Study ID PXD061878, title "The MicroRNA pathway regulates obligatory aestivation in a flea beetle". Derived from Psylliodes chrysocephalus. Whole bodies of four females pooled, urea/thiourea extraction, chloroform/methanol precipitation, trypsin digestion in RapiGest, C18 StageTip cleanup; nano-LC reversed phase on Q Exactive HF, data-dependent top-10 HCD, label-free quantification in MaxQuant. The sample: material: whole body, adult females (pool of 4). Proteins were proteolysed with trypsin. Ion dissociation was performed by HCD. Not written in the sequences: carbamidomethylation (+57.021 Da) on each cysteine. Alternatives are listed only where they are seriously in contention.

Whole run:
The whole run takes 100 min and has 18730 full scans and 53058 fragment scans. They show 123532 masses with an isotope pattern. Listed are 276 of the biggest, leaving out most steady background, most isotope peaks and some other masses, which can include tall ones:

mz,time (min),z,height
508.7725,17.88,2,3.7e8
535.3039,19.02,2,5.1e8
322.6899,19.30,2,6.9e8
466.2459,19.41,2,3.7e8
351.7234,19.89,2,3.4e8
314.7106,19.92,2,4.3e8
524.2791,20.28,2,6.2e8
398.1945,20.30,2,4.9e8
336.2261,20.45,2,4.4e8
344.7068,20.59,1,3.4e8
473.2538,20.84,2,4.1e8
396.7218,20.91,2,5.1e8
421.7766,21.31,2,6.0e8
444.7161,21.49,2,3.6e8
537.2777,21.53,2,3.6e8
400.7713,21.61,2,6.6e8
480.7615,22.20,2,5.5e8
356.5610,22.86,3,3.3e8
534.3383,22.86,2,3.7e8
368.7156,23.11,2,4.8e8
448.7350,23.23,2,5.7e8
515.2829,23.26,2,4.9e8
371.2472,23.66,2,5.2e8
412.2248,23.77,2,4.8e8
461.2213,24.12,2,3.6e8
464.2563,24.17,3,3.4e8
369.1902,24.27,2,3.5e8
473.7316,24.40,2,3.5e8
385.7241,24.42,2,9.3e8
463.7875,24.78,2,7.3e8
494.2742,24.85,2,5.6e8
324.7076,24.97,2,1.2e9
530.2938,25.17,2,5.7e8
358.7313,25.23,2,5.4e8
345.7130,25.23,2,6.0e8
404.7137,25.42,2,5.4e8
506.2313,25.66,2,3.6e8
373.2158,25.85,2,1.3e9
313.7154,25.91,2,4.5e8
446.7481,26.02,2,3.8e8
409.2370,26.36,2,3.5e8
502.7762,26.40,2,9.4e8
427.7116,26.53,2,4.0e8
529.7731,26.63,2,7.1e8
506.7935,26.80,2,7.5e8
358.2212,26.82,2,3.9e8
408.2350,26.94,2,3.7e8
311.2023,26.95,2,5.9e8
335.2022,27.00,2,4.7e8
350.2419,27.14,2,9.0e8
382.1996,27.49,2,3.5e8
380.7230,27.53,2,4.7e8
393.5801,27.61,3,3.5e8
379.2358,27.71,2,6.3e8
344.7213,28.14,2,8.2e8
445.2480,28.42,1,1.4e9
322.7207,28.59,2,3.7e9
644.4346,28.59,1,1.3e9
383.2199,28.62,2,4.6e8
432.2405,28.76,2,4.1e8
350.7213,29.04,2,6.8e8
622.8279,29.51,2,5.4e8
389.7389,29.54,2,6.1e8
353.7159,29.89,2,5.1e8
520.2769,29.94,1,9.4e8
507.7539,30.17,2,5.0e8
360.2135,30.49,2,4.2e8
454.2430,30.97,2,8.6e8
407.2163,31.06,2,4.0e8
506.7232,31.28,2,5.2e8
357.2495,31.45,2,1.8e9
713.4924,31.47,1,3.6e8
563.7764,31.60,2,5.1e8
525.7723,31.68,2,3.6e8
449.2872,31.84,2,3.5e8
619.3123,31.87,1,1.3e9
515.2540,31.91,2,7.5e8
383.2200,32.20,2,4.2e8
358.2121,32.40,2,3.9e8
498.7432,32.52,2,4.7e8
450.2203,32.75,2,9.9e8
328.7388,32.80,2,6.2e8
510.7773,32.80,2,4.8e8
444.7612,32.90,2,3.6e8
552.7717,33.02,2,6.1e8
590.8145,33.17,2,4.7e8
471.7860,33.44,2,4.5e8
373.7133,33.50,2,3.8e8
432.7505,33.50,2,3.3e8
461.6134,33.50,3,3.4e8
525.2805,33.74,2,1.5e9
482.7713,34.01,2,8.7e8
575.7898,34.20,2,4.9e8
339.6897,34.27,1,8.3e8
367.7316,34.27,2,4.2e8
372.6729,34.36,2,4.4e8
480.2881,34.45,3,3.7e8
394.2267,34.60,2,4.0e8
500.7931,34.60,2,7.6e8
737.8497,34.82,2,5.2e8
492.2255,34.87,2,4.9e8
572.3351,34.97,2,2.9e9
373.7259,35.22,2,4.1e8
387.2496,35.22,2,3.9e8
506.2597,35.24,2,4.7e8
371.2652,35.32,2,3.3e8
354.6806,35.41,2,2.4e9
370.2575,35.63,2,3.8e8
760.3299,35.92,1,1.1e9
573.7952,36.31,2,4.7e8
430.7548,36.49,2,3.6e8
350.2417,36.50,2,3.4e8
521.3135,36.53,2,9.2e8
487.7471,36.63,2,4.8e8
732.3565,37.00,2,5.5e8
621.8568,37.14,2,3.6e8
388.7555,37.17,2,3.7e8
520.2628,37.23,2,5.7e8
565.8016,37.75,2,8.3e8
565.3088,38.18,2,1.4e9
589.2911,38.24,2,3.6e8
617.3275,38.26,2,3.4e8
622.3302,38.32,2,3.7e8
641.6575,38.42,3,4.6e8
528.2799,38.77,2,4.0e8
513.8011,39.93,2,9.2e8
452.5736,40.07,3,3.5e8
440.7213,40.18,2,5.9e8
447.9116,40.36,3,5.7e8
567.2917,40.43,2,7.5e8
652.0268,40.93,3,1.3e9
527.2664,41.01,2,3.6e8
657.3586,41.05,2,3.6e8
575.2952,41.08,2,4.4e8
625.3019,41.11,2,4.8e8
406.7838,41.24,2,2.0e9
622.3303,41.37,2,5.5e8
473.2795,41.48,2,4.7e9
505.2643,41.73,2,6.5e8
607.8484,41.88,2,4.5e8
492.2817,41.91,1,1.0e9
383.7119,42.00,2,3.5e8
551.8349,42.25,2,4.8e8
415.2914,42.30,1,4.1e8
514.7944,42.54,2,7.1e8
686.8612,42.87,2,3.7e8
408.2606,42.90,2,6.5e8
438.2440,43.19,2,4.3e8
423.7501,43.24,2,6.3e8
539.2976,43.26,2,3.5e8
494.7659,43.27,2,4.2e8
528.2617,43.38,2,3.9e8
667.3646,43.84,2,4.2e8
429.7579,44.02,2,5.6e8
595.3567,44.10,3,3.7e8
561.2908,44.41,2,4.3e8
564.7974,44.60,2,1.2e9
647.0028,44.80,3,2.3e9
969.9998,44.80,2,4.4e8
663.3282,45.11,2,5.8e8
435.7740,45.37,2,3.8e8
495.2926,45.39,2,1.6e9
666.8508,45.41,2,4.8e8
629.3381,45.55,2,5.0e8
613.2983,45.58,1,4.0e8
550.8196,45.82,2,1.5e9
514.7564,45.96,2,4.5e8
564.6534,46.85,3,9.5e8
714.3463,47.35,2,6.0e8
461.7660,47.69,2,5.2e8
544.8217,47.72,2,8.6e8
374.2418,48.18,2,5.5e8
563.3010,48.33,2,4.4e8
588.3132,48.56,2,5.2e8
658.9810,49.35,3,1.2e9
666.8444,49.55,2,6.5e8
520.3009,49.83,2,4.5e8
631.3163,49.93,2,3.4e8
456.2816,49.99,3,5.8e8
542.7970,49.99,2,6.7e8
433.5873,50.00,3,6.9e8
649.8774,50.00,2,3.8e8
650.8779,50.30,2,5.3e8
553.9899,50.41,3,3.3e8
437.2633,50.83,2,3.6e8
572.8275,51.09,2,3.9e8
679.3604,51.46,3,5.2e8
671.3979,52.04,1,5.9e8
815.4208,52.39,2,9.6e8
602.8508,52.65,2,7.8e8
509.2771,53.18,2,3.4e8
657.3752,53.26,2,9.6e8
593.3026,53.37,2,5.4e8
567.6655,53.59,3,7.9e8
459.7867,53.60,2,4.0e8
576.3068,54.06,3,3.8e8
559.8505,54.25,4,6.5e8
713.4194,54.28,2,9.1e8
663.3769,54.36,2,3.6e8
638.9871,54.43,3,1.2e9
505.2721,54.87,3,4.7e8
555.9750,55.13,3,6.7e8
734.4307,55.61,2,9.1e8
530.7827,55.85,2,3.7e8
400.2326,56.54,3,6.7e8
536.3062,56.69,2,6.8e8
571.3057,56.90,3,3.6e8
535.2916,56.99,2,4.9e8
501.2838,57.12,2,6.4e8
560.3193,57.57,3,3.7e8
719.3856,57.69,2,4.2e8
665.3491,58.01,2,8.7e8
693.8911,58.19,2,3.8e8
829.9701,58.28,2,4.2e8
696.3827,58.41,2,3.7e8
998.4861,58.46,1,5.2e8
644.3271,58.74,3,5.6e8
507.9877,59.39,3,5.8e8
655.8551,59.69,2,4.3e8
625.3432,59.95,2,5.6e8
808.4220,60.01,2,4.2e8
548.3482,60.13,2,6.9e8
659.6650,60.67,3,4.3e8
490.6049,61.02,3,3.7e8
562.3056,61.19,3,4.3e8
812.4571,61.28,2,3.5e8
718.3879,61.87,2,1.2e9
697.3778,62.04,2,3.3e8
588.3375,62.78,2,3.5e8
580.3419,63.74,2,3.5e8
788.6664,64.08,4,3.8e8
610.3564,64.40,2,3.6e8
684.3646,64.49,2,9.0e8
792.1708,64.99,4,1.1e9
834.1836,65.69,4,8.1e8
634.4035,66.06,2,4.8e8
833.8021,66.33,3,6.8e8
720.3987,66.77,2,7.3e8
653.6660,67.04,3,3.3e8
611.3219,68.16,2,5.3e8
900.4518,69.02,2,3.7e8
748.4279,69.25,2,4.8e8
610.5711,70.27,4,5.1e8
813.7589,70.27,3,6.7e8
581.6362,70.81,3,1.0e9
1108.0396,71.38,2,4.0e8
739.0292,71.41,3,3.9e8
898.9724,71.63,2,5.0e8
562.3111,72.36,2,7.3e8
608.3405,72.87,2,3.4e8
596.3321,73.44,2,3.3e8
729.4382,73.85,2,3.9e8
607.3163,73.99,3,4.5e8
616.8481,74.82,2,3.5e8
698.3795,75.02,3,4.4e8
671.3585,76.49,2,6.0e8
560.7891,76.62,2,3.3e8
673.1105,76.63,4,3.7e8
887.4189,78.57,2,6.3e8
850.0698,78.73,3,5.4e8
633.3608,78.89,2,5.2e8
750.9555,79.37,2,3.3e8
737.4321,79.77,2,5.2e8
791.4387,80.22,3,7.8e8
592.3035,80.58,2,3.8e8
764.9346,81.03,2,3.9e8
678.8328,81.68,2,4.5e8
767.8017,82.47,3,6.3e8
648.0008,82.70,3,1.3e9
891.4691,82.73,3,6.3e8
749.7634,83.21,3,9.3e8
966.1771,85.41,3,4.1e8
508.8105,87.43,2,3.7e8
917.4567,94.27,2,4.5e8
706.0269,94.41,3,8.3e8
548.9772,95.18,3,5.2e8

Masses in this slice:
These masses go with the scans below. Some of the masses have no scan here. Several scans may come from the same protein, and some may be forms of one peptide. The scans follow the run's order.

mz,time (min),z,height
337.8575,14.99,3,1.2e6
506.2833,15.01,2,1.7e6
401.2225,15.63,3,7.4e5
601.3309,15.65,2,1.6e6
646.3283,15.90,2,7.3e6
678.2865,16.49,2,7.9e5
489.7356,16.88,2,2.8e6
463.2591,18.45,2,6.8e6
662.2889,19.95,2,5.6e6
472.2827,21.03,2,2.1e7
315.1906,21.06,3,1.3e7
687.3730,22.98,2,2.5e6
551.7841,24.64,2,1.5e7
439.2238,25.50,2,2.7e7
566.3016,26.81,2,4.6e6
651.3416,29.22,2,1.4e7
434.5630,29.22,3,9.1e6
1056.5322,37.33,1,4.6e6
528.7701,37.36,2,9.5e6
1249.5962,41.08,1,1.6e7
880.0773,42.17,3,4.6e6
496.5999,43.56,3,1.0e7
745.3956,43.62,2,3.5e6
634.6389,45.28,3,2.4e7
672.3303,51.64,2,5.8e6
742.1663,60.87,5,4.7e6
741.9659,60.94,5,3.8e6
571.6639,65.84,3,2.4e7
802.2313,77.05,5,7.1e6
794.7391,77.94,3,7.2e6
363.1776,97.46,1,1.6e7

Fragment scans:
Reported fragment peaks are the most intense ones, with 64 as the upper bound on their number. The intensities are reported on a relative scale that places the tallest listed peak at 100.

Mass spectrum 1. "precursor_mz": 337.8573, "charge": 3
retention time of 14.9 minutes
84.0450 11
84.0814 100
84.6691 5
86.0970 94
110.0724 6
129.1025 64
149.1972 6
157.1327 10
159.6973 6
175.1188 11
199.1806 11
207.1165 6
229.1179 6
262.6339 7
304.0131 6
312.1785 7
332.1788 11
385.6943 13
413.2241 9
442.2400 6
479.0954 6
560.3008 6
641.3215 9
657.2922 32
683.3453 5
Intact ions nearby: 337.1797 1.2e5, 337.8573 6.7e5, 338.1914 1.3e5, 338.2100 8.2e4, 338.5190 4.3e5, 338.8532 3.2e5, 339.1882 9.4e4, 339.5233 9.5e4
Peaks accounted for:
m/z 175.1188: y1
m/z 312.1785: y2
m/z 413.2241: y3
m/z 207.1165: y3 2+
m/z 657.2922: y5
m/z 385.6943: y6 2+
m/z 442.2400: y7 2+
m/z 262.6339: y4-H2O 2+
m/z 332.1788: prec-NH3 3+
m/z 229.1179: internal LD
m/z 84.0450: E-H2O immonium
m/z 84.0814: K-NH3 immonium
m/z 86.0970: L/I immonium
m/z 110.0724: H immonium
Possible sequences:
#1 KLLDETHR: high

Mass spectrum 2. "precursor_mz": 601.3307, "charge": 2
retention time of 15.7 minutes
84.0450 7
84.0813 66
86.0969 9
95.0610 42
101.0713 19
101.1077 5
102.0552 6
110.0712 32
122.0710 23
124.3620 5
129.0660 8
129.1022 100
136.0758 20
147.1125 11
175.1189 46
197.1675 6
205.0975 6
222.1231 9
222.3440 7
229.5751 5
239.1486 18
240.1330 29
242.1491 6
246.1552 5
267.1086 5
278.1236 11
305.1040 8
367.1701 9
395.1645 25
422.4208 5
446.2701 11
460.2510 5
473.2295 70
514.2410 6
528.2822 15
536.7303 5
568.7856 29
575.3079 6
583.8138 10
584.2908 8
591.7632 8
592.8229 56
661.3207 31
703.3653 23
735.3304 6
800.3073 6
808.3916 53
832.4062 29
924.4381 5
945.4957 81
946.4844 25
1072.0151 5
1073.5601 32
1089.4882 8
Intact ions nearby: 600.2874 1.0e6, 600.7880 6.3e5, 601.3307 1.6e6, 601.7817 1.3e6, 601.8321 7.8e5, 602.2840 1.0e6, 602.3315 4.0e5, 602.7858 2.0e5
Peaks accounted for:
m/z 175.1189: y1
m/z 246.1552: y2
m/z 446.2701: y4
m/z 575.3079: y5
m/z 703.3653: y6
m/z 832.4062: y7
m/z 945.4957: y8
m/z 1073.5601: y9
m/z 528.2822: y9-H2O 2+
m/z 239.1486: b2-H2O
m/z 240.1330: b2-NH3
m/z 101.1077: a1
m/z 592.8229: prec-NH3 2+
m/z 84.0450: E-H2O immonium
m/z 84.0813: K-NH3 immonium
m/z 86.0969: L/I immonium
m/z 101.0713: Q immonium
m/z 102.0552: E immonium
Possible sequences:
#1 KQLEQESLAR: high

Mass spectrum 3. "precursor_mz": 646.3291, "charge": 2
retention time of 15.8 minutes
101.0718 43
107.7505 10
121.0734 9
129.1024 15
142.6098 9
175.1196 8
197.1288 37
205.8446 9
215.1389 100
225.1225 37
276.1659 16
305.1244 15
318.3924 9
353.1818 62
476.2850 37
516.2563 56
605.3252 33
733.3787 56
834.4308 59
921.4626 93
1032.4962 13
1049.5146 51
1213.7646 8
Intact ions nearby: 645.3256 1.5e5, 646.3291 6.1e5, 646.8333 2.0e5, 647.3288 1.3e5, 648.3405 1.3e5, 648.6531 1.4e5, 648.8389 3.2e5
Peaks accounted for:
m/z 175.1196: y1
m/z 276.1659: y2
m/z 476.2850: y4
m/z 605.3252: y5
m/z 733.3787: y6
m/z 834.4308: y7
m/z 921.4626: y8
m/z 1049.5146: y9
m/z 1032.4962: y9-NH3
m/z 516.2563: y9-H2O 2+
m/z 225.1225: b2-H2O
m/z 353.1818: b3-H2O
m/z 215.1389: a2
m/z 101.0718: Q immonium
Possible sequences:
#1 EIQSTQETVTR: high

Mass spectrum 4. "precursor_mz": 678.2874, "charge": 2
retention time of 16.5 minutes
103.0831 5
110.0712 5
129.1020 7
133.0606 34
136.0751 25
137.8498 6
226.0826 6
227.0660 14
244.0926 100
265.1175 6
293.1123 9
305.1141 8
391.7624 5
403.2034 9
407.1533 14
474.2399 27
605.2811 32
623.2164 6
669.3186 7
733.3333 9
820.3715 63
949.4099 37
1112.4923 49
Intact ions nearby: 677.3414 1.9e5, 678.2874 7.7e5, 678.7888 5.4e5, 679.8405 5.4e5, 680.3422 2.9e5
Peaks accounted for:
m/z 403.2034: y3
m/z 474.2399: y4
m/z 605.2811: y5
m/z 733.3333: y6
m/z 820.3715: y7
m/z 949.4099: y8
m/z 1112.4923: y9
m/z 244.0926: b2
m/z 407.1533: b3
m/z 226.0826: b2-H2O
m/z 227.0660: b2-NH3
m/z 265.1175: internal YE-CO
m/z 293.1123: internal YE
m/z 136.0751: Y immonium
Possible sequences:
#1 DQYESQMANNR: high

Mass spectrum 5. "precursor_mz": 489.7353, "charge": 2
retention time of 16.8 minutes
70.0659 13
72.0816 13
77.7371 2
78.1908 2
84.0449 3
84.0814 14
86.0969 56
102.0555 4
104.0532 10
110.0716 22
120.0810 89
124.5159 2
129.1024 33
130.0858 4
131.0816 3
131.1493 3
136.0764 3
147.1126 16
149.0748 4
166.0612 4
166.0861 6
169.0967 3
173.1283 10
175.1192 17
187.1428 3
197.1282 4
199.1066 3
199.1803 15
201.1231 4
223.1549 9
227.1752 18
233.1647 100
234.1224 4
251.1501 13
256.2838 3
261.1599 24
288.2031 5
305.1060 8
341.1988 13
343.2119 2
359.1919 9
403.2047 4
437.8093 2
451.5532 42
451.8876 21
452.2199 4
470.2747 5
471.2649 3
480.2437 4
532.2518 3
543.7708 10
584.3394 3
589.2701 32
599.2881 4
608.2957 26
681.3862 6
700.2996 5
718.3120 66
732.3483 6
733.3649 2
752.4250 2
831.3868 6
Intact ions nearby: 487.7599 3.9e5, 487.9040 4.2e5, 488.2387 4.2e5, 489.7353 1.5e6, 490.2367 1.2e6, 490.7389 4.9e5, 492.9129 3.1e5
Peaks accounted for:
m/z 175.1192: y1
m/z 403.2047: y3
m/z 532.2518: y4
m/z 589.2701: y5
m/z 718.3120: y6
m/z 261.1599: b2
m/z 700.2996: y6-H2O
m/z 233.1647: a2
m/z 84.0449: E-H2O immonium
m/z 86.0969: L/I immonium
m/z 102.0555: E immonium
m/z 120.0810: F immonium
Possible sequences:
#1 FLEGENNR: fairly high

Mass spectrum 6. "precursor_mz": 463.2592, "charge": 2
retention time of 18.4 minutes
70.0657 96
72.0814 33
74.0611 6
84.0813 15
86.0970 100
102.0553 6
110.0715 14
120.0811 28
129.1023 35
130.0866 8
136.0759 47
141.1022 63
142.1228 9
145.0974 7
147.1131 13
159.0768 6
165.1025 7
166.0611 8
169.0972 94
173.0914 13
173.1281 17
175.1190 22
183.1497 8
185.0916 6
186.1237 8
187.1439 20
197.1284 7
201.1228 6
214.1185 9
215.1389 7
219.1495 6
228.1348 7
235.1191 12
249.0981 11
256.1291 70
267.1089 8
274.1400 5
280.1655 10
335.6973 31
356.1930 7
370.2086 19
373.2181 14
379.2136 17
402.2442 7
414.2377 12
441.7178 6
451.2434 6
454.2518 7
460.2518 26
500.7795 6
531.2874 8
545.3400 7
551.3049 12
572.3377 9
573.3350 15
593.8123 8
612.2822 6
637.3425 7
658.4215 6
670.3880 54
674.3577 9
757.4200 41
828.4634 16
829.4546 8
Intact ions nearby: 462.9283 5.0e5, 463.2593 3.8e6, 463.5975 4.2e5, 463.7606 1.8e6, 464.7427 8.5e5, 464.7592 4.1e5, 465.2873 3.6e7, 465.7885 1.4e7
Peaks accounted for:
m/z 175.1190: y1
m/z 373.2181: y3
m/z 460.2518: y4
m/z 573.3350: y5
m/z 670.3880: y6
m/z 335.6973: y6 2+
m/z 757.4200: y7
m/z 379.2136: y7 2+
m/z 828.4634: y8
m/z 169.0972: b2
m/z 256.1291: b3
m/z 356.1930: y3-NH3
m/z 370.2086: y7-H2O 2+
m/z 141.1022: a2
m/z 228.1348: a3
m/z 454.2518: prec-H2O 2+
m/z 159.0768: internal AS
m/z 173.1281: internal LS-CO
m/z 185.0916: internal SP
m/z 201.1228: internal LS
m/z 70.0657: P immonium
m/z 74.0611: T immonium
m/z 86.0970: L/I immonium
Possible sequences:
#1 PASPLSPTR: high

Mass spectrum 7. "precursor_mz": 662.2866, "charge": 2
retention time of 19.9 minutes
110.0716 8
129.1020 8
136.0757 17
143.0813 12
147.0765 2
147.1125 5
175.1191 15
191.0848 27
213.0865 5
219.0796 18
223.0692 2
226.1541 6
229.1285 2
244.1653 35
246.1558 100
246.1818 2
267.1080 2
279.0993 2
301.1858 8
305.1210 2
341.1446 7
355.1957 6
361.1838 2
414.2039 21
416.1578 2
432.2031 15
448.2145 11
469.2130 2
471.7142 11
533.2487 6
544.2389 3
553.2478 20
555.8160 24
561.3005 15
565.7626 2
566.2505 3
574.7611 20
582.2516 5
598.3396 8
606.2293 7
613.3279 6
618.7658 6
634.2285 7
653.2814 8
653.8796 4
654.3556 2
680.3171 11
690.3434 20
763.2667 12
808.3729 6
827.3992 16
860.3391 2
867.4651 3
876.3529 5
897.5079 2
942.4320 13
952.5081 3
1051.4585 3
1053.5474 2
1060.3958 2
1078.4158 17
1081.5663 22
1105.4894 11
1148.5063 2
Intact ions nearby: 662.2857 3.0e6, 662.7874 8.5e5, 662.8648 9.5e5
Peaks accounted for:
m/z 175.1191: y1
m/z 246.1558: y2
m/z 361.1838: y3
m/z 448.2145: y4
m/z 561.3005: y5
m/z 690.3434: y6
m/z 827.3992: y7
m/z 414.2039: y7 2+
m/z 942.4320: y8
m/z 471.7142: y8 2+
m/z 1105.4894: y9
m/z 553.2478: y9 2+
m/z 618.7658: y10 2+
m/z 219.0796: b2
m/z 634.2285: b5
m/z 763.2667: b6
m/z 876.3529: b7
m/z 1078.4158: b9
m/z 229.1285: y2-NH3
m/z 544.2389: y9-H2O 2+
m/z 1060.3958: b9-H2O
m/z 191.0848: a2
m/z 606.2293: a5
m/z 653.2814: prec-H2O 2+
m/z 267.1080: internal HE
m/z 279.0993: internal YD
m/z 416.1578: internal YDH
m/z 110.0716: H immonium
m/z 136.0757: Y immonium
Possible sequences:
#1 SMYDHELSDAR: high
Likely also present: SSPDQQFTPCR [z=2] - y3 432.2031, y4 533.2487, y5 680.3171, y6 808.3729, y8 1051.4585, y9 1148.5063

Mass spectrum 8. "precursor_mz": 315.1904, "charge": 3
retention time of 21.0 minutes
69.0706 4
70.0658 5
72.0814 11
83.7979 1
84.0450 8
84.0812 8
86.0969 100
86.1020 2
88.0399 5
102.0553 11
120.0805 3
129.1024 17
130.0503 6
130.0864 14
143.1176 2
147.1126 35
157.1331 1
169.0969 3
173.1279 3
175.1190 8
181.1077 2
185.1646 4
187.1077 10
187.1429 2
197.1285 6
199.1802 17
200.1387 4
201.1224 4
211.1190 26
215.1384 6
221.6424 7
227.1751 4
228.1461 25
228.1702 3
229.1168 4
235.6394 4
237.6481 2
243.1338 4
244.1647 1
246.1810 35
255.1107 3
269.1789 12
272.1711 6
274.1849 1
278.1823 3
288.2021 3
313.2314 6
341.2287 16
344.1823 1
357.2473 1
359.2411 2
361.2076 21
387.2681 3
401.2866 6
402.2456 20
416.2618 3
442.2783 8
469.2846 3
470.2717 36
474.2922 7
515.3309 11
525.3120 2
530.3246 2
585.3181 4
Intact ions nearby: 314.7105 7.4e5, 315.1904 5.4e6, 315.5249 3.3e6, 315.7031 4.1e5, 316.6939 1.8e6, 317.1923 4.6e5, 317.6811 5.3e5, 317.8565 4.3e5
Peaks accounted for:
m/z 147.1126: y1
m/z 246.1810: y2
m/z 361.2076: y3
m/z 181.1077: y3 2+
m/z 474.2922: y4
m/z 237.6481: y4 2+
m/z 228.1461: b2
m/z 341.2287: b3
m/z 470.2717: b4
m/z 235.6394: b4 2+
m/z 129.1024: y1-H2O
m/z 130.0864: y1-NH3
m/z 228.1702: y2-H2O
m/z 344.1823: y3-NH3
m/z 585.3181: y5-H2O
m/z 211.1190: b2-NH3
m/z 313.2314: a3
m/z 442.2783: a4
m/z 201.1224: internal ID-CO
m/z 215.1384: internal LE-CO
m/z 229.1168: internal ID
m/z 243.1338: internal LE
m/z 72.0814: V immonium
m/z 84.0450: E-H2O immonium
m/z 84.0812: K-NH3 immonium
m/z 86.0969: L/I immonium
m/z 88.0399: D immonium
m/z 102.0553: E immonium
Possible sequences:
#1 ARLEIDVK: high

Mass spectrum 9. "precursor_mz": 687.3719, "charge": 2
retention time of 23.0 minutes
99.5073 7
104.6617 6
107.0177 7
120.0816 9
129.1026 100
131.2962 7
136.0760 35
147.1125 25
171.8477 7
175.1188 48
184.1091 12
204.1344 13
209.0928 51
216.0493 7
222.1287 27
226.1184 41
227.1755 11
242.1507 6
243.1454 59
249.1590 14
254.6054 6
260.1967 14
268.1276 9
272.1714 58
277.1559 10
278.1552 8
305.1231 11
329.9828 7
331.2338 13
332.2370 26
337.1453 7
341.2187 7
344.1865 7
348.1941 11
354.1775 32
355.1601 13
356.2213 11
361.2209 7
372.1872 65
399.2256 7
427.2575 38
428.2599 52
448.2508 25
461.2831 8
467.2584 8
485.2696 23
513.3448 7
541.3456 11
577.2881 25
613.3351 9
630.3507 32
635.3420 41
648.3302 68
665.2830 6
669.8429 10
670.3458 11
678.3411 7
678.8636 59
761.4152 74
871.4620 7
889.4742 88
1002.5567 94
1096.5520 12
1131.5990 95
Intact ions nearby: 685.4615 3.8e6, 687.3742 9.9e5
Peaks accounted for:
m/z 175.1188: y1
m/z 361.2209: y3
m/z 448.2508: y4
m/z 577.2881: y5
m/z 648.3302: y6
m/z 761.4152: y7
m/z 889.4742: y8
m/z 1002.5567: y9
m/z 1131.5990: y10
m/z 630.3507: y11 2+
m/z 243.1454: b2
m/z 372.1872: b3
m/z 485.2696: b4
m/z 613.3351: b5
m/z 399.2256: b7 2+
m/z 871.4620: y8-H2O
m/z 226.1184: b2-NH3
m/z 354.1775: b3-H2O
m/z 355.1601: b3-NH3
m/z 467.2584: b4-H2O
m/z 678.8636: prec-NH3 2+
m/z 242.1507: internal LQ
Possible sequences:
#1 NKELQLAESSVR: high

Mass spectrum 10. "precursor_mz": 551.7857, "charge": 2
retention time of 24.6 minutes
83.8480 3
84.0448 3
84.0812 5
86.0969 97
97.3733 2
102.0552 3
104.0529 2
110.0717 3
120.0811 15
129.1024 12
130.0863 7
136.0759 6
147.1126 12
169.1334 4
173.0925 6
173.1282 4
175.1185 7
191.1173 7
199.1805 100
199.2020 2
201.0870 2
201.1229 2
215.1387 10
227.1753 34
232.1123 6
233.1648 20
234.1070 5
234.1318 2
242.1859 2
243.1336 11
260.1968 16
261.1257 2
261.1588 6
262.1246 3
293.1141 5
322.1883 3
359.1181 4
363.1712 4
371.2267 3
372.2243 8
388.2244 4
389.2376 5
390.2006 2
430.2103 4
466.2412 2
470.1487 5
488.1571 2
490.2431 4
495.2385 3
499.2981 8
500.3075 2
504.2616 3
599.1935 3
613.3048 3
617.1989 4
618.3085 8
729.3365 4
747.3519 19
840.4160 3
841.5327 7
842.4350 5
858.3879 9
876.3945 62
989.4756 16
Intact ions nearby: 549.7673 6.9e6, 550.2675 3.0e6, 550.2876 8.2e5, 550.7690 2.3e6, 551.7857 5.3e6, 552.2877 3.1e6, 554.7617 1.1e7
Peaks accounted for:
m/z 147.1126: y1
m/z 260.1968: y2
m/z 389.2376: y3
m/z 504.2616: y4
m/z 618.3085: y5
m/z 747.3519: y6
m/z 876.3945: y7
m/z 989.4756: y8
m/z 495.2385: y8 2+
m/z 227.1753: b2
m/z 129.1024: y1-H2O
m/z 130.0863: y1-NH3
m/z 242.1859: y2-H2O
m/z 371.2267: y3-H2O
m/z 729.3365: y6-H2O
m/z 858.3879: y7-H2O
m/z 199.1805: a2
m/z 215.1387: internal LE-CO
m/z 243.1336: internal LE
m/z 359.1181: internal END
m/z 84.0448: E-H2O immonium
m/z 84.0812: K-NH3 immonium
m/z 86.0969: L/I immonium
m/z 102.0552: E immonium
Possible sequences:
#1 LLEENDELK: high

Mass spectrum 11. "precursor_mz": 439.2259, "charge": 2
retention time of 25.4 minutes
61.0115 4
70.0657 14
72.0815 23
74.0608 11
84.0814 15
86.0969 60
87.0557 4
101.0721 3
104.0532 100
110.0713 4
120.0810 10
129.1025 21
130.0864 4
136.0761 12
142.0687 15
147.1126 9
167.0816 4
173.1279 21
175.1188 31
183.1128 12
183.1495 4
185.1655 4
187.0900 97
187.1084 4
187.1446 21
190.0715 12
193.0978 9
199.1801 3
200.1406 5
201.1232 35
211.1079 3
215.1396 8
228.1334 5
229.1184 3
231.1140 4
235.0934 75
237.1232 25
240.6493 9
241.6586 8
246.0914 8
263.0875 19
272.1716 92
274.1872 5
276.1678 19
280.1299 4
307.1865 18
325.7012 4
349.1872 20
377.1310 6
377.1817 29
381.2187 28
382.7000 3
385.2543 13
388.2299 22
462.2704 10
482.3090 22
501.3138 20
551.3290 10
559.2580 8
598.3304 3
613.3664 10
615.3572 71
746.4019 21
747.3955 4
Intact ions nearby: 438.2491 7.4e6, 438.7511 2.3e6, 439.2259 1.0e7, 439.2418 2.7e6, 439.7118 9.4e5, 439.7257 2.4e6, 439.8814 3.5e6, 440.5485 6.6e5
Peaks accounted for:
m/z 175.1188: y1
m/z 274.1872: y2
m/z 388.2299: y3
m/z 501.3138: y4
m/z 615.3572: y5
m/z 746.4019: y6
m/z 263.0875: b2
m/z 377.1310: b3
m/z 598.3304: y5-NH3
m/z 235.0934: a2
m/z 72.0815: V immonium
m/z 86.0969: L/I immonium
m/z 87.0557: N immonium
m/z 104.0532: M immonium
Possible sequences:
#1 MMNINVR: fairly high

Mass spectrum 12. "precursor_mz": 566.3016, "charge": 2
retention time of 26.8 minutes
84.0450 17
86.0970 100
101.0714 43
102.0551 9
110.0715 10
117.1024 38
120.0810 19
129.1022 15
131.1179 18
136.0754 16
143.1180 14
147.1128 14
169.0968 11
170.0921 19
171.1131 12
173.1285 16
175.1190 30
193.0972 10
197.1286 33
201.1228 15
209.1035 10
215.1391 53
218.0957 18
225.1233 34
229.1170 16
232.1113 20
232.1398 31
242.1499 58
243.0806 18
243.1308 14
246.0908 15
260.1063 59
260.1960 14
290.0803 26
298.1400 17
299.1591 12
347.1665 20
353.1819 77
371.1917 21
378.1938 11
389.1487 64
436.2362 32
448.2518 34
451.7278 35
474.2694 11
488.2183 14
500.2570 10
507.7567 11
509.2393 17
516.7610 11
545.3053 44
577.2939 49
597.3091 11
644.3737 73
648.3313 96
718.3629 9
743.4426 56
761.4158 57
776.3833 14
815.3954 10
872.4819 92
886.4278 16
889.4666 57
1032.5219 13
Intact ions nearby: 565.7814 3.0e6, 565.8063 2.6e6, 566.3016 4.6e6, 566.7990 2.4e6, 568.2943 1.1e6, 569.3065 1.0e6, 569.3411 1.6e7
Relative to scan 9, the neutral mass is about 242.14 Da lighter. The peaks in common include that scan's y1, y4, y5, y6, y7 and y8. Shifted by that mass: that scan's b4 to 243.1308 (b2 here), b5 to 371.1917 (b3 here).
Peaks accounted for:
m/z 175.1190: y1
m/z 448.2518: y4
m/z 577.2939: y5
m/z 648.3313: y6
m/z 761.4158: y7
m/z 889.4666: y8
m/z 243.1308: b2
m/z 371.1917: b3
m/z 436.2362: y8-H2O 2+
m/z 225.1233: b2-H2O
m/z 353.1819: b3-H2O
m/z 102.0551: a1
m/z 215.1391: a2
m/z 84.0450: E-H2O immonium
m/z 86.0970: L/I immonium
m/z 101.0714: Q immonium
Possible sequences:
#1 ELQLAESSVR: high
Likely also present: VCEVVAEVAR [z=2] - b2 260.1063, b3 389.1487, y4 474.2694, b4 488.2183, y5 545.3053, y6 644.3737, y7 743.4426, y8 872.4819, b8 886.4278

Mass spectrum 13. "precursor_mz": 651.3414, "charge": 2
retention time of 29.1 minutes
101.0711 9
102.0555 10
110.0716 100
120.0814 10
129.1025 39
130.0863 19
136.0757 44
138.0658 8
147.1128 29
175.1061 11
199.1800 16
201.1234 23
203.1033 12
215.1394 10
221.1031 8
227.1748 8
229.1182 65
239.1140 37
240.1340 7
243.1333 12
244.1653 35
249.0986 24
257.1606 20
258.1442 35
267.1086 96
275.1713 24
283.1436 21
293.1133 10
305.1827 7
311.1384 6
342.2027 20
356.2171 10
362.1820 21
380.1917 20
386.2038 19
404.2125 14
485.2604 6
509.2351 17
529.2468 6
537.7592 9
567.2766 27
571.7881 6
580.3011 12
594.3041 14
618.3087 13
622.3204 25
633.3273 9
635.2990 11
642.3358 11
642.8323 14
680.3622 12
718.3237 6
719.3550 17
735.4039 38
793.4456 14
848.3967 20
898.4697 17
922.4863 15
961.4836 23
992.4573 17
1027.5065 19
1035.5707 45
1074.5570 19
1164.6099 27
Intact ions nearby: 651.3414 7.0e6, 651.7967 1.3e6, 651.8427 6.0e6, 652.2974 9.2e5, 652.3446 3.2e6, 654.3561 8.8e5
Peaks accounted for:
m/z 147.1128: y1
m/z 275.1713: y2
m/z 404.2125: y3
m/z 567.2766: y4
m/z 680.3622: y5
m/z 793.4456: y6
m/z 922.4863: y7
m/z 1035.5707: y8
m/z 1164.6099: y9
m/z 267.1086: b2
m/z 380.1917: b3
m/z 509.2351: b4
m/z 622.3204: b5
m/z 735.4039: b6
m/z 898.4697: b7
m/z 1027.5065: b8
m/z 129.1025: y1-H2O
m/z 130.0863: y1-NH3
m/z 257.1606: y2-H2O
m/z 258.1442: y2-NH3
m/z 386.2038: y3-H2O
m/z 249.0986: b2-H2O
m/z 362.1820: b3-H2O
m/z 239.1140: a2
m/z 642.3358: prec-H2O 2+
m/z 642.8323: prec-NH3 2+
m/z 199.1800: internal LL-CO
m/z 215.1394: internal EI-CO
m/z 227.1748: internal LL
m/z 243.1333: internal EI
m/z 293.1133: internal YE
m/z 356.2171: internal IEL
m/z 485.2604: internal EIEL
m/z 101.0711: Q immonium
m/z 102.0555: E immonium
m/z 110.0716: H immonium
m/z 136.0757: Y immonium
Possible sequences:
#1 HEIELLYEQK: high

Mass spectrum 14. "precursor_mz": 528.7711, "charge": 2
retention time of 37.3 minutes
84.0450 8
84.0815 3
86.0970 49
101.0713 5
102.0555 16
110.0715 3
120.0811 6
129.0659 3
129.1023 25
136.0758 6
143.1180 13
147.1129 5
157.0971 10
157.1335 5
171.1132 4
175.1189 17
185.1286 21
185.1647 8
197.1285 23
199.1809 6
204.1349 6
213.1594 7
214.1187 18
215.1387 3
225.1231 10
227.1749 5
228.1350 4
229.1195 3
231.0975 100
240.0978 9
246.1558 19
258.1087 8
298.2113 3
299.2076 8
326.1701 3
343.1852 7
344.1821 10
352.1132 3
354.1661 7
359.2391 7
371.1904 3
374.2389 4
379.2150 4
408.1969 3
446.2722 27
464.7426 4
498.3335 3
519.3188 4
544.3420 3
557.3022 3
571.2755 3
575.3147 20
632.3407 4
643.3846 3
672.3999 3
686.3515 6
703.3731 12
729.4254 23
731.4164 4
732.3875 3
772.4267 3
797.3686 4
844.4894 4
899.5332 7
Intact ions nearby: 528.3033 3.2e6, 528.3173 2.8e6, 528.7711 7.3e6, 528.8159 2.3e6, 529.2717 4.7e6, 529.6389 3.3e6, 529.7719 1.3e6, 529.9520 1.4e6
Compared with scan 2, this peptide measures about 145.12 Da lighter. Shared peaks include scan 2's y1, y2, y4, y5 and y6.
Peaks accounted for:
m/z 175.1189: y1
m/z 246.1558: y2
m/z 359.2391: y3
m/z 446.2722: y4
m/z 575.3147: y5
m/z 703.3731: y6
m/z 225.1231: b2
m/z 354.1661: b3
m/z 557.3022: y5-H2O
m/z 686.3515: y6-NH3
m/z 343.1852: y6-H2O 2+
m/z 408.1969: y7-NH3 2+
m/z 464.7426: y8-NH3 2+
m/z 84.0450: a1
m/z 197.1285: a2
m/z 326.1701: a3
m/z 371.1904: internal LEQ
m/z 86.0970: L/I immonium
m/z 101.0713: Q immonium
m/z 102.0555: E immonium
Possible sequences:
#1 [Gln->pyro-Glu]-QLEQESLAR: high

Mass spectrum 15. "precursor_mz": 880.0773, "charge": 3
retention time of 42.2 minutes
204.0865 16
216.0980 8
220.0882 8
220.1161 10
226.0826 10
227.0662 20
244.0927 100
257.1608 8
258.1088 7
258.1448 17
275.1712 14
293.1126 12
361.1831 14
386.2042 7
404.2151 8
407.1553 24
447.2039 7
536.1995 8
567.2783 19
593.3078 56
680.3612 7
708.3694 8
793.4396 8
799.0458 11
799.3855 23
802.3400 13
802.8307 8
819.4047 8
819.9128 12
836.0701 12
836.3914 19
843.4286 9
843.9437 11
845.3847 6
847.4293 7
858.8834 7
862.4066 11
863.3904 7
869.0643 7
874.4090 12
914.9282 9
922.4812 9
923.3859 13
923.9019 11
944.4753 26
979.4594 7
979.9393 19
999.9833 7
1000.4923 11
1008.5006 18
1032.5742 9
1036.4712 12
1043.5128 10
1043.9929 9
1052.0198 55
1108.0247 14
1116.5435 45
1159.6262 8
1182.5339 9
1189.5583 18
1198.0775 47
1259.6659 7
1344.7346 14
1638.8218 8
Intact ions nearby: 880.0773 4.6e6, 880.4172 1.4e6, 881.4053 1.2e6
Against scan 13, this peptide measures about 1336.54 Da heavier. The peaks in common include scan 13's y2, y3, y4, y5, y6 and y7.
Peaks accounted for:
m/z 275.1712: y2
m/z 404.2151: y3
m/z 567.2783: y4
m/z 680.3612: y5
m/z 793.4396: y6
m/z 922.4812: y7
m/z 843.4286: y13 2+
m/z 944.4753: y15 2+
m/z 1008.5006: y16 2+
m/z 1052.0198: y17 2+
m/z 1116.5435: y18 2+
m/z 1198.0775: y19 2+
m/z 799.0458: y19 3+
m/z 244.0927: b2
m/z 407.1553: b3
m/z 536.1995: b4
m/z 802.3400: b13 2+
m/z 858.8834: b14 2+
m/z 923.3859: b15 2+
m/z 979.9393: b16 2+
m/z 1036.4712: b17 2+
m/z 1182.5339: b19 2+
m/z 257.1608: y2-H2O
m/z 258.1448: y2-NH3
m/z 386.2042: y3-H2O
m/z 999.9833: y16-NH3 2+
m/z 1043.5128: y17-NH3 2+
m/z 1108.0247: y18-NH3 2+
m/z 1189.5583: y19-NH3 2+
m/z 226.0826: b2-H2O
m/z 227.0662: b2-NH3
m/z 216.0980: a2
m/z 874.4090: prec-NH3 3+
m/z 258.1088: internal EQ
m/z 293.1126: internal YE
m/z 799.3855: y19 3+ iso1
m/z 1000.4923: y16-NH3 2+ iso1
Possible sequences:
#1 DQYESQMANNRHEIELLYEQK: high

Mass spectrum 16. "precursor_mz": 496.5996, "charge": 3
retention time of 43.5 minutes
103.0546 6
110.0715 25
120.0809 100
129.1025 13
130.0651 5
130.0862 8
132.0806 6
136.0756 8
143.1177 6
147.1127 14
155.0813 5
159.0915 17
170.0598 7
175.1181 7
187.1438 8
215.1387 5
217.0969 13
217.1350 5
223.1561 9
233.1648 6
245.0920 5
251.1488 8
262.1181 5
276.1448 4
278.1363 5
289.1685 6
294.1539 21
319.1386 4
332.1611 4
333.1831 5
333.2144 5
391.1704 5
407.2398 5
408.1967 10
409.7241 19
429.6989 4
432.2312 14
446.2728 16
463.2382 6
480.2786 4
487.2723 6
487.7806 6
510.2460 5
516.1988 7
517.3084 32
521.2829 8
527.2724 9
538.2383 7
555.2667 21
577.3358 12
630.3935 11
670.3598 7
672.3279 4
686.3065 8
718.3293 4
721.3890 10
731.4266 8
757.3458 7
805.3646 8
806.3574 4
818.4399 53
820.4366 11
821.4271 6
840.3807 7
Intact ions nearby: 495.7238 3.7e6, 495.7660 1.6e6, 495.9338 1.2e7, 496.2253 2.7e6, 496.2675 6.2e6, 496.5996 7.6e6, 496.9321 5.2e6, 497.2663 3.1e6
Peaks accounted for:
m/z 175.1181: y1
m/z 333.1831: y3
m/z 446.2728: y4
m/z 517.3084: y5
m/z 630.3935: y6
m/z 731.4266: y7
m/z 516.1988: b4
m/z 686.3065: b6
m/z 757.3458: b7
m/z 429.6989: b8 2+
m/z 840.3807: b8-H2O
m/z 110.0715: H immonium
m/z 120.0809: F immonium
Possible sequences:
#1 HFACLGATLALTGR: high

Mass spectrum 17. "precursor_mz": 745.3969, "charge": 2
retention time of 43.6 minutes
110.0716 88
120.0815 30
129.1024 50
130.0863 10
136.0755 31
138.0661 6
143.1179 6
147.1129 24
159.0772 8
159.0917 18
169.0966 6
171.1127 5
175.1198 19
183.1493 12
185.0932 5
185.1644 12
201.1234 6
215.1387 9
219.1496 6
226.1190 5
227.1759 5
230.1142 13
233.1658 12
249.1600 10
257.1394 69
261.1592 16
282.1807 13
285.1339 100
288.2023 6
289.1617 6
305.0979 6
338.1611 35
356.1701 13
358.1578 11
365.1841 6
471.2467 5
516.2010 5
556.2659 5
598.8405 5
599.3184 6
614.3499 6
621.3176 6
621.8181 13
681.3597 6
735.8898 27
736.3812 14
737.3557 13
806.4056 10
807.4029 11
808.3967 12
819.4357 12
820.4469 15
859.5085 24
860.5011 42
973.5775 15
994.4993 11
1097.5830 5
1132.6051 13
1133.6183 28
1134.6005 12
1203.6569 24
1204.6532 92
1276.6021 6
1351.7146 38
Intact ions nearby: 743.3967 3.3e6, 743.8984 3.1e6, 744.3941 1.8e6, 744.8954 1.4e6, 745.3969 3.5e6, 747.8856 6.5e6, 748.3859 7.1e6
Peaks accounted for:
m/z 175.1198: y1
m/z 859.5085: y9
m/z 1132.6051: y11
m/z 1203.6569: y12
m/z 285.1339: b2
m/z 356.1701: b3
m/z 516.2010: b4
m/z 338.1611: b3-H2O
m/z 257.1394: a2
m/z 735.8898: prec-NH3 2+
m/z 230.1142: internal GAT
m/z 110.0716: H immonium
m/z 120.0815: F immonium
m/z 1133.6183: y11 iso1
m/z 1204.6532: y12 iso1
Possible sequences:
#1 HFACLGATLALTGR as its M+2 isotope: medium

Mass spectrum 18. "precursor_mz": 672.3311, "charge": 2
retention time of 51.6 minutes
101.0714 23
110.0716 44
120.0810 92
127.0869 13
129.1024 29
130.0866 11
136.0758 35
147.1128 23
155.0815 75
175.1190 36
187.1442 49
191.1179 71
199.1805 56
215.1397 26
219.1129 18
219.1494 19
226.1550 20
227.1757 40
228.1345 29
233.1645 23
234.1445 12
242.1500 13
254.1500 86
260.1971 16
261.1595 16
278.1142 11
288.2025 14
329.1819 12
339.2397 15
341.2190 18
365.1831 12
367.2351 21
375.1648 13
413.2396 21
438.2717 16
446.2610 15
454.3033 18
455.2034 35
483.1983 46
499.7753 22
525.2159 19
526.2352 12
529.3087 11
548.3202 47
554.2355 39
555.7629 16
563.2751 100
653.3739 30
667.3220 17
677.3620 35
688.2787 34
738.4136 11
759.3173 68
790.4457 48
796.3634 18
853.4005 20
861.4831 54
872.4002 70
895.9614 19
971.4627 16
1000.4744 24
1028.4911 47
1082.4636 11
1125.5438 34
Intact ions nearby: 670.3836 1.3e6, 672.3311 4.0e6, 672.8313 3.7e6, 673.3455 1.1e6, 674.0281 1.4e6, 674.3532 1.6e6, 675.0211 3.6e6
Peaks accounted for:
m/z 147.1128: y1
m/z 234.1445: y2
m/z 365.1831: y3
m/z 525.2159: y4
m/z 688.2787: y5
m/z 759.3173: y6
m/z 872.4002: y7
m/z 971.4627: y8
m/z 1028.4911: y9
m/z 1125.5438: y10
m/z 563.2751: y10 2+
m/z 219.1129: b2
m/z 129.1024: y1-H2O
m/z 130.0866: y1-NH3
m/z 191.1179: a2
m/z 254.1500: internal PGV
m/z 341.2190: internal GVLA
m/z 367.2351: internal PGVL
m/z 438.2717: internal PGVLA
m/z 120.0810: F immonium
m/z 136.0758: Y immonium
Possible sequences:
#1 AFPGVLAYCMSK: high

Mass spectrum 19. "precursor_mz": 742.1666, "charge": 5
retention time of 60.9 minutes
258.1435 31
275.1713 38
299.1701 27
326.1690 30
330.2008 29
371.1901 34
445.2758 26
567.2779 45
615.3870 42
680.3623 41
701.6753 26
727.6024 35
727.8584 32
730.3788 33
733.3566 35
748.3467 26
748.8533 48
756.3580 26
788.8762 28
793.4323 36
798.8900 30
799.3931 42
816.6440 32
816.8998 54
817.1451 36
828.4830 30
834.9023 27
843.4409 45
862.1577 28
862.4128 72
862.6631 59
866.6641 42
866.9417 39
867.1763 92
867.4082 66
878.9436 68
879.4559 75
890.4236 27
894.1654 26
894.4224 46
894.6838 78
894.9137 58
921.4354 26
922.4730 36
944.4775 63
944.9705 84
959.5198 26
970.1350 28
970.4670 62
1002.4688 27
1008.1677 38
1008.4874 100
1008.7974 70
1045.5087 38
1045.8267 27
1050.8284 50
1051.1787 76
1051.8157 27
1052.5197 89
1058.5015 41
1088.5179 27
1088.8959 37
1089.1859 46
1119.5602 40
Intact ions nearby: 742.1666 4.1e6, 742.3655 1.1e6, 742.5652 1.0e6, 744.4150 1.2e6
Peaks accounted for:
m/z 275.1713: y2
m/z 567.2779: y4
m/z 680.3623: y5
m/z 793.4323: y6
m/z 922.4730: y7
m/z 843.4409: y13 2+
m/z 878.9436: y14 2+
m/z 944.4775: y15 2+
m/z 1008.4874: y16 2+
m/z 701.6753: y17 3+
m/z 1008.1677: y24 3+
m/z 1050.8284: y25 3+
m/z 1088.5179: y26 3+
m/z 371.1901: b3
m/z 258.1435: y2-NH3
m/z 834.9023: y13-NH3 2+
m/z 1058.5015: b18-H2O 2+
Possible sequences:
#1 LQEALQDLRDQYESQMANNRHEIELLYEQK as its M+2 isotope: fairly high

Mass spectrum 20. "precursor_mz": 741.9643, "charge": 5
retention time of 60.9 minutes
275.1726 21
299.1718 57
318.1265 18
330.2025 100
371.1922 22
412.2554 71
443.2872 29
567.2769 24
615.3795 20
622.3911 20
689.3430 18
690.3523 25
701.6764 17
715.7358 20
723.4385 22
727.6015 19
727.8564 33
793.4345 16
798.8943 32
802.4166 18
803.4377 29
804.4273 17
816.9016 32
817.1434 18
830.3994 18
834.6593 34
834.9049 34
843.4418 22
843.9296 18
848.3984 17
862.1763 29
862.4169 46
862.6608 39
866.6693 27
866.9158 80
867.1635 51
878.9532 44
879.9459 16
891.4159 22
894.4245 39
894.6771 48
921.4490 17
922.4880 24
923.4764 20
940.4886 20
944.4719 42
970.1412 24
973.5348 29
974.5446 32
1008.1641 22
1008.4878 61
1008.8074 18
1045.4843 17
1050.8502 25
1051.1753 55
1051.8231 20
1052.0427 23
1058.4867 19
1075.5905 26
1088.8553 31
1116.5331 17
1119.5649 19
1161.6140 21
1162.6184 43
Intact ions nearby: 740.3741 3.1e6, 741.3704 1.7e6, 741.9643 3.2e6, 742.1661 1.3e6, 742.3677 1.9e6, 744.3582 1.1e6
Peaks accounted for:
m/z 275.1726: y2
m/z 567.2769: y4
m/z 793.4345: y6
m/z 922.4880: y7
m/z 843.4418: y13 2+
m/z 878.9532: y14 2+
m/z 944.4719: y15 2+
m/z 1008.4878: y16 2+
m/z 701.6764: y17 3+
m/z 1116.5331: y18 2+
m/z 1008.1641: y24 3+
m/z 1050.8502: y25 3+
m/z 371.1922: b3
m/z 834.9049: y13-NH3 2+
m/z 1058.4867: b18-H2O 2+
m/z 1051.1753: y25 3+ iso1
Possible sequences:
#1 LQEALQDLRDQYESQMANNRHEIELLYEQK as its M+1 isotope: medium
#2 LQEALQ[Deamidated]DLRDQYESQMANNRHEIELLYEQK: very low

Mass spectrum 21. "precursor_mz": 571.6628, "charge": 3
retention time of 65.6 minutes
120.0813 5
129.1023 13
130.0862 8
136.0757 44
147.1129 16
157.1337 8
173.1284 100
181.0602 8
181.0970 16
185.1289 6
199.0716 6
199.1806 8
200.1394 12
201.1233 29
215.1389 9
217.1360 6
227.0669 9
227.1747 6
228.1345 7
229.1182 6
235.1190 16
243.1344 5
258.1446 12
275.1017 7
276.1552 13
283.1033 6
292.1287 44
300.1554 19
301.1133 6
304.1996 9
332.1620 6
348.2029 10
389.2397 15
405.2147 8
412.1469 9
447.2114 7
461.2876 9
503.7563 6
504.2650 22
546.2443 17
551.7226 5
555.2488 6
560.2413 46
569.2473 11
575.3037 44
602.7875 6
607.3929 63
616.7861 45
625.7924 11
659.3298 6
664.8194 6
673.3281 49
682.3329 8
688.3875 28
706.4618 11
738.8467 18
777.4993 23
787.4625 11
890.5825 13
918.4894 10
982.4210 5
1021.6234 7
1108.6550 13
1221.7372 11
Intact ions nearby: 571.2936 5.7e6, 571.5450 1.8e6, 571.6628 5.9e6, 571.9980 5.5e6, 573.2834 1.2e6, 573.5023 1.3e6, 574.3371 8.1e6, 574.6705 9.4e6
Peaks accounted for:
m/z 147.1129: y1
m/z 607.3929: y5
m/z 304.1996: y5 2+
m/z 706.4618: y6
m/z 777.4993: y7
m/z 890.5825: y8
m/z 1021.6234: y9
m/z 1108.6550: y10
m/z 1221.7372: y11
m/z 201.1233: b2
m/z 129.1023: y1-H2O
m/z 130.0862: y1-NH3
m/z 173.1284: a2
m/z 332.1620: internal LSM
m/z 348.2029: internal PHL
m/z 405.2147: internal IYQ
m/z 461.2876: internal PHLI
m/z 136.0757: Y immonium
Possible sequences:
#1 SIYQLSMLAVPHLIK: high
Likely also present: EDGQVADREHLLMVLADLEK [z=4] - y2 276.1552, y3 389.2397, y4 504.2650, y5 575.3037, y6 688.3875

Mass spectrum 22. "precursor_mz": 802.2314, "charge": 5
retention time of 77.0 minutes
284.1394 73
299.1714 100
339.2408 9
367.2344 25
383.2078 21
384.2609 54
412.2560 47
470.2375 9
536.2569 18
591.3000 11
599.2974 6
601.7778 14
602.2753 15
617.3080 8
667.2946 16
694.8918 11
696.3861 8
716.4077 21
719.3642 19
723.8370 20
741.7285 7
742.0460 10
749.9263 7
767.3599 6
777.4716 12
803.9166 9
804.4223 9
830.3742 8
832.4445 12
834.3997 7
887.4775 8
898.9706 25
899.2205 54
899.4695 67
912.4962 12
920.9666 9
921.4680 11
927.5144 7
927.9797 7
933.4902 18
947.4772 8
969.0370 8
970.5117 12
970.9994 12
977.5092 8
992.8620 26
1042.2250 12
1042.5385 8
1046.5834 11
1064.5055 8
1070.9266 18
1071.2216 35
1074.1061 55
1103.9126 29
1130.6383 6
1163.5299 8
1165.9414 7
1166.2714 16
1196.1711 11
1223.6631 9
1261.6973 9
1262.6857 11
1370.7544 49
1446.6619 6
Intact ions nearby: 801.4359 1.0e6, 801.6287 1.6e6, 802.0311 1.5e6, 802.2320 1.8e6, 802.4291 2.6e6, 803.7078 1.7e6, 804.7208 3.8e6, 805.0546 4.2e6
Peaks accounted for:
m/z 591.3000: y5
m/z 719.3642: y6
m/z 832.4445: y7
m/z 933.4902: y8
m/z 1046.5834: y9
m/z 1370.7544: y12
m/z 749.9263: y13 2+
m/z 912.4962: y16 2+
m/z 969.0370: y17 2+
m/z 1074.1061: y19 2+
m/z 716.4077: y19 3+
m/z 1130.6383: y20 2+
m/z 1196.1711: y21 2+
m/z 1261.6973: y22 2+
m/z 992.8620: y26 3+
m/z 1103.9126: y29 3+
m/z 1165.9414: y30 3+
m/z 299.1714: b4
m/z 412.2560: b5
m/z 384.2609: a5
m/z 383.2078: internal PWV
m/z 470.2375: internal PWVS
m/z 617.3080: internal PWVSF
m/z 1166.2714: y30 3+ iso1
Possible sequences:
#1 GGALLPWVSFPGYHMMIPLLTSHKPVQITLQTDEVK as its M+3 isotope: high

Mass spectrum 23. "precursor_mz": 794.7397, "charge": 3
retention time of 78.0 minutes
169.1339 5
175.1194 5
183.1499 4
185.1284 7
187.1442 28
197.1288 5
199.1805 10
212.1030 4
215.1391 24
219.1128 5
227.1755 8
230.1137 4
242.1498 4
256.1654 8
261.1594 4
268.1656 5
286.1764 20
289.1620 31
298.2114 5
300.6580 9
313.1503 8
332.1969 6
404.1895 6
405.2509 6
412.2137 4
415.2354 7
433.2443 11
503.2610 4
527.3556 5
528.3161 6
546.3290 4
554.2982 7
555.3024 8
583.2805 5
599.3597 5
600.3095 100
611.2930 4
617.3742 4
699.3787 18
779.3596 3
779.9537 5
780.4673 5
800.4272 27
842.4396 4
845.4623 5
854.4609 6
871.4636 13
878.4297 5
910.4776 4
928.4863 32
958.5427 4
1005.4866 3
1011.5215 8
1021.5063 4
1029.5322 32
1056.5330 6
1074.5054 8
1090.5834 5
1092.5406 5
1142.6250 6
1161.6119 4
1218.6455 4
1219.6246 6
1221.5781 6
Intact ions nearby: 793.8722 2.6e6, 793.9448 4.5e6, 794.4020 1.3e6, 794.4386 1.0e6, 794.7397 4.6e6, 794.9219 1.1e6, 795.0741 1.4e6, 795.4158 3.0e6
Peaks accounted for:
m/z 175.1194: y1
m/z 289.1620: y3
m/z 404.1895: y4
m/z 503.2610: y5
m/z 600.3095: y6
m/z 300.6580: y6 2+
m/z 699.3787: y7
m/z 800.4272: y8
m/z 871.4636: y9
m/z 928.4863: y10
m/z 1029.5322: y11
m/z 1142.6250: y12
m/z 215.1391: b2
m/z 286.1764: b3
m/z 433.2443: b4
m/z 546.3290: b5
m/z 1005.4866: b10
m/z 583.2805: y6-NH3
m/z 910.4776: y10-H2O
m/z 1011.5215: y11-H2O
m/z 197.1288: b2-H2O
m/z 268.1656: b3-H2O
m/z 415.2354: b4-H2O
m/z 528.3161: b5-H2O
m/z 599.3597: b6-H2O
m/z 1074.5054: b11-H2O
m/z 1221.5781: b12-H2O
m/z 187.1442: a2
m/z 405.2509: a4
m/z 185.1284: internal IA
m/z 212.1030: internal TGA-H2O
m/z 219.1128: internal AF
m/z 230.1137: internal TGA
m/z 261.1594: internal FL
m/z 332.1969: internal IAF
Possible sequences:
#1 TIAFLASDDASFITGATVPVDGGR as its M+1 isotope: high

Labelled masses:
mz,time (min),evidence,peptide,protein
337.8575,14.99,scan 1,KLLDETHR,Lamin (A0A9P0CK42)
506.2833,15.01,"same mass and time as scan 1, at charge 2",KLLDETHR,Lamin (A0A9P0CK42)
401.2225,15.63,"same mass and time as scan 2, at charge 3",KQLEQESLAR,Lamin (A0A9P0CK42)
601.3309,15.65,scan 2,KQLEQESLAR,Lamin (A0A9P0CK42)
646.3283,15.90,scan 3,EIQSTQETVTR,Lamin (A0A9P0CK42)
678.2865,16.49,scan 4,DQYESQMANNR,Lamin (A0A9P0CK42)
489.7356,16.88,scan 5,FLEGENNR,Lamin (A0A9P0CK42)
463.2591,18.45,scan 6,PASPLSPTR,Lamin (A0A9P0CK42)
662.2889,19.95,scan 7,SMYDHELSDAR,Lamin (A0A9P0CK42)
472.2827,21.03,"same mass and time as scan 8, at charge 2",ARLEIDVK,Lamin (A0A9P0CK42)
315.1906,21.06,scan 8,ARLEIDVK,Lamin (A0A9P0CK42)
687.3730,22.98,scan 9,NKELQLAESSVR,Lamin (A0A9P0CK42)
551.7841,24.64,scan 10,LLEENDELK,Lamin (A0A9P0CK42)
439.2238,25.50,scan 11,MMNINVR,Ketoreductase domain-containing protein (A0A9P0GHW1)
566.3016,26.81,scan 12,ELQLAESSVR,Lamin (A0A9P0CK42)
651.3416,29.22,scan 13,HEIELLYEQK,Lamin (A0A9P0CK42)
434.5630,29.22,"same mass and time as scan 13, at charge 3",HEIELLYEQK,Lamin (A0A9P0CK42)
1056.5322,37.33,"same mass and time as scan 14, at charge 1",[Gln->pyro-Glu]-QLEQESLAR,Lamin (A0A9P0CK42)
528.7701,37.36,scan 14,[Gln->pyro-Glu]-QLEQESLAR,Lamin (A0A9P0CK42)
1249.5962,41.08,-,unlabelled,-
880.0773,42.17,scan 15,DQYESQMANNRHEIELLYEQK,Lamin (A0A9P0CK42)
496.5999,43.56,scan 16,HFACLGATLALTGR,Ketoreductase domain-containing protein (A0A9P0GHW1)
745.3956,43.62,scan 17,HFACLGATLALTGR as its M+2 isotope (uncertain),"Ketoreductase domain-containing protein (A0A9P0GHW1), if the peptide is right"
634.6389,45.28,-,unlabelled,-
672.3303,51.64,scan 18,AFPGVLAYCMSK,Ketoreductase domain-containing protein (A0A9P0GHW1)
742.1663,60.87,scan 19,LQEALQDLRDQYESQMANNRHEIELLYEQK as its M+2 isotope,Lamin (A0A9P0CK42)
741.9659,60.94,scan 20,LQEALQDLRDQYESQMANNRHEIELLYEQK as its M+1 isotope (uncertain),Lamin (A0A9P0CK42)
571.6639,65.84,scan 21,SIYQLSMLAVPHLIK,Ketoreductase domain-containing protein (A0A9P0GHW1)
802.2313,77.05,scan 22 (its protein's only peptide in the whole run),GGALLPWVSFPGYHMMIPLLTSHKPVQITLQTDEVK as its M+3 isotope,Band 7 domain-containing protein (A0A9P0GDT8) (rests on one peptide)
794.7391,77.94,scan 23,TIAFLASDDASFITGATVPVDGGR as its M+1 isotope,Ketoreductase domain-containing protein (A0A9P0GHW1)
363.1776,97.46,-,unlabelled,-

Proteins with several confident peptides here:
- Scans 1, 2, 3, 4, 5, 6, 7, 8, 9, 10, 12, 13, 14, 15, 19 and 20: 15 peptides of Lamin (PSYICH_LOCUS3194, A0A9P0CK42). These scans cover residues 17-25, 51-58, 62-72, 79-97, 100-107, 109-117, 124-135, 181-190 and 241-270 of its 584 residues.
- Scans 11, 16, 18, 21 and 23: 5 peptides of Ketoreductase domain-containing protein (PSYICH_LOCUS14871, A0A9P0GHW1). These scans cover residues 24-37, 108-129, 145-156 and 225-248 of its 254 residues. Scan 17 may belong here too.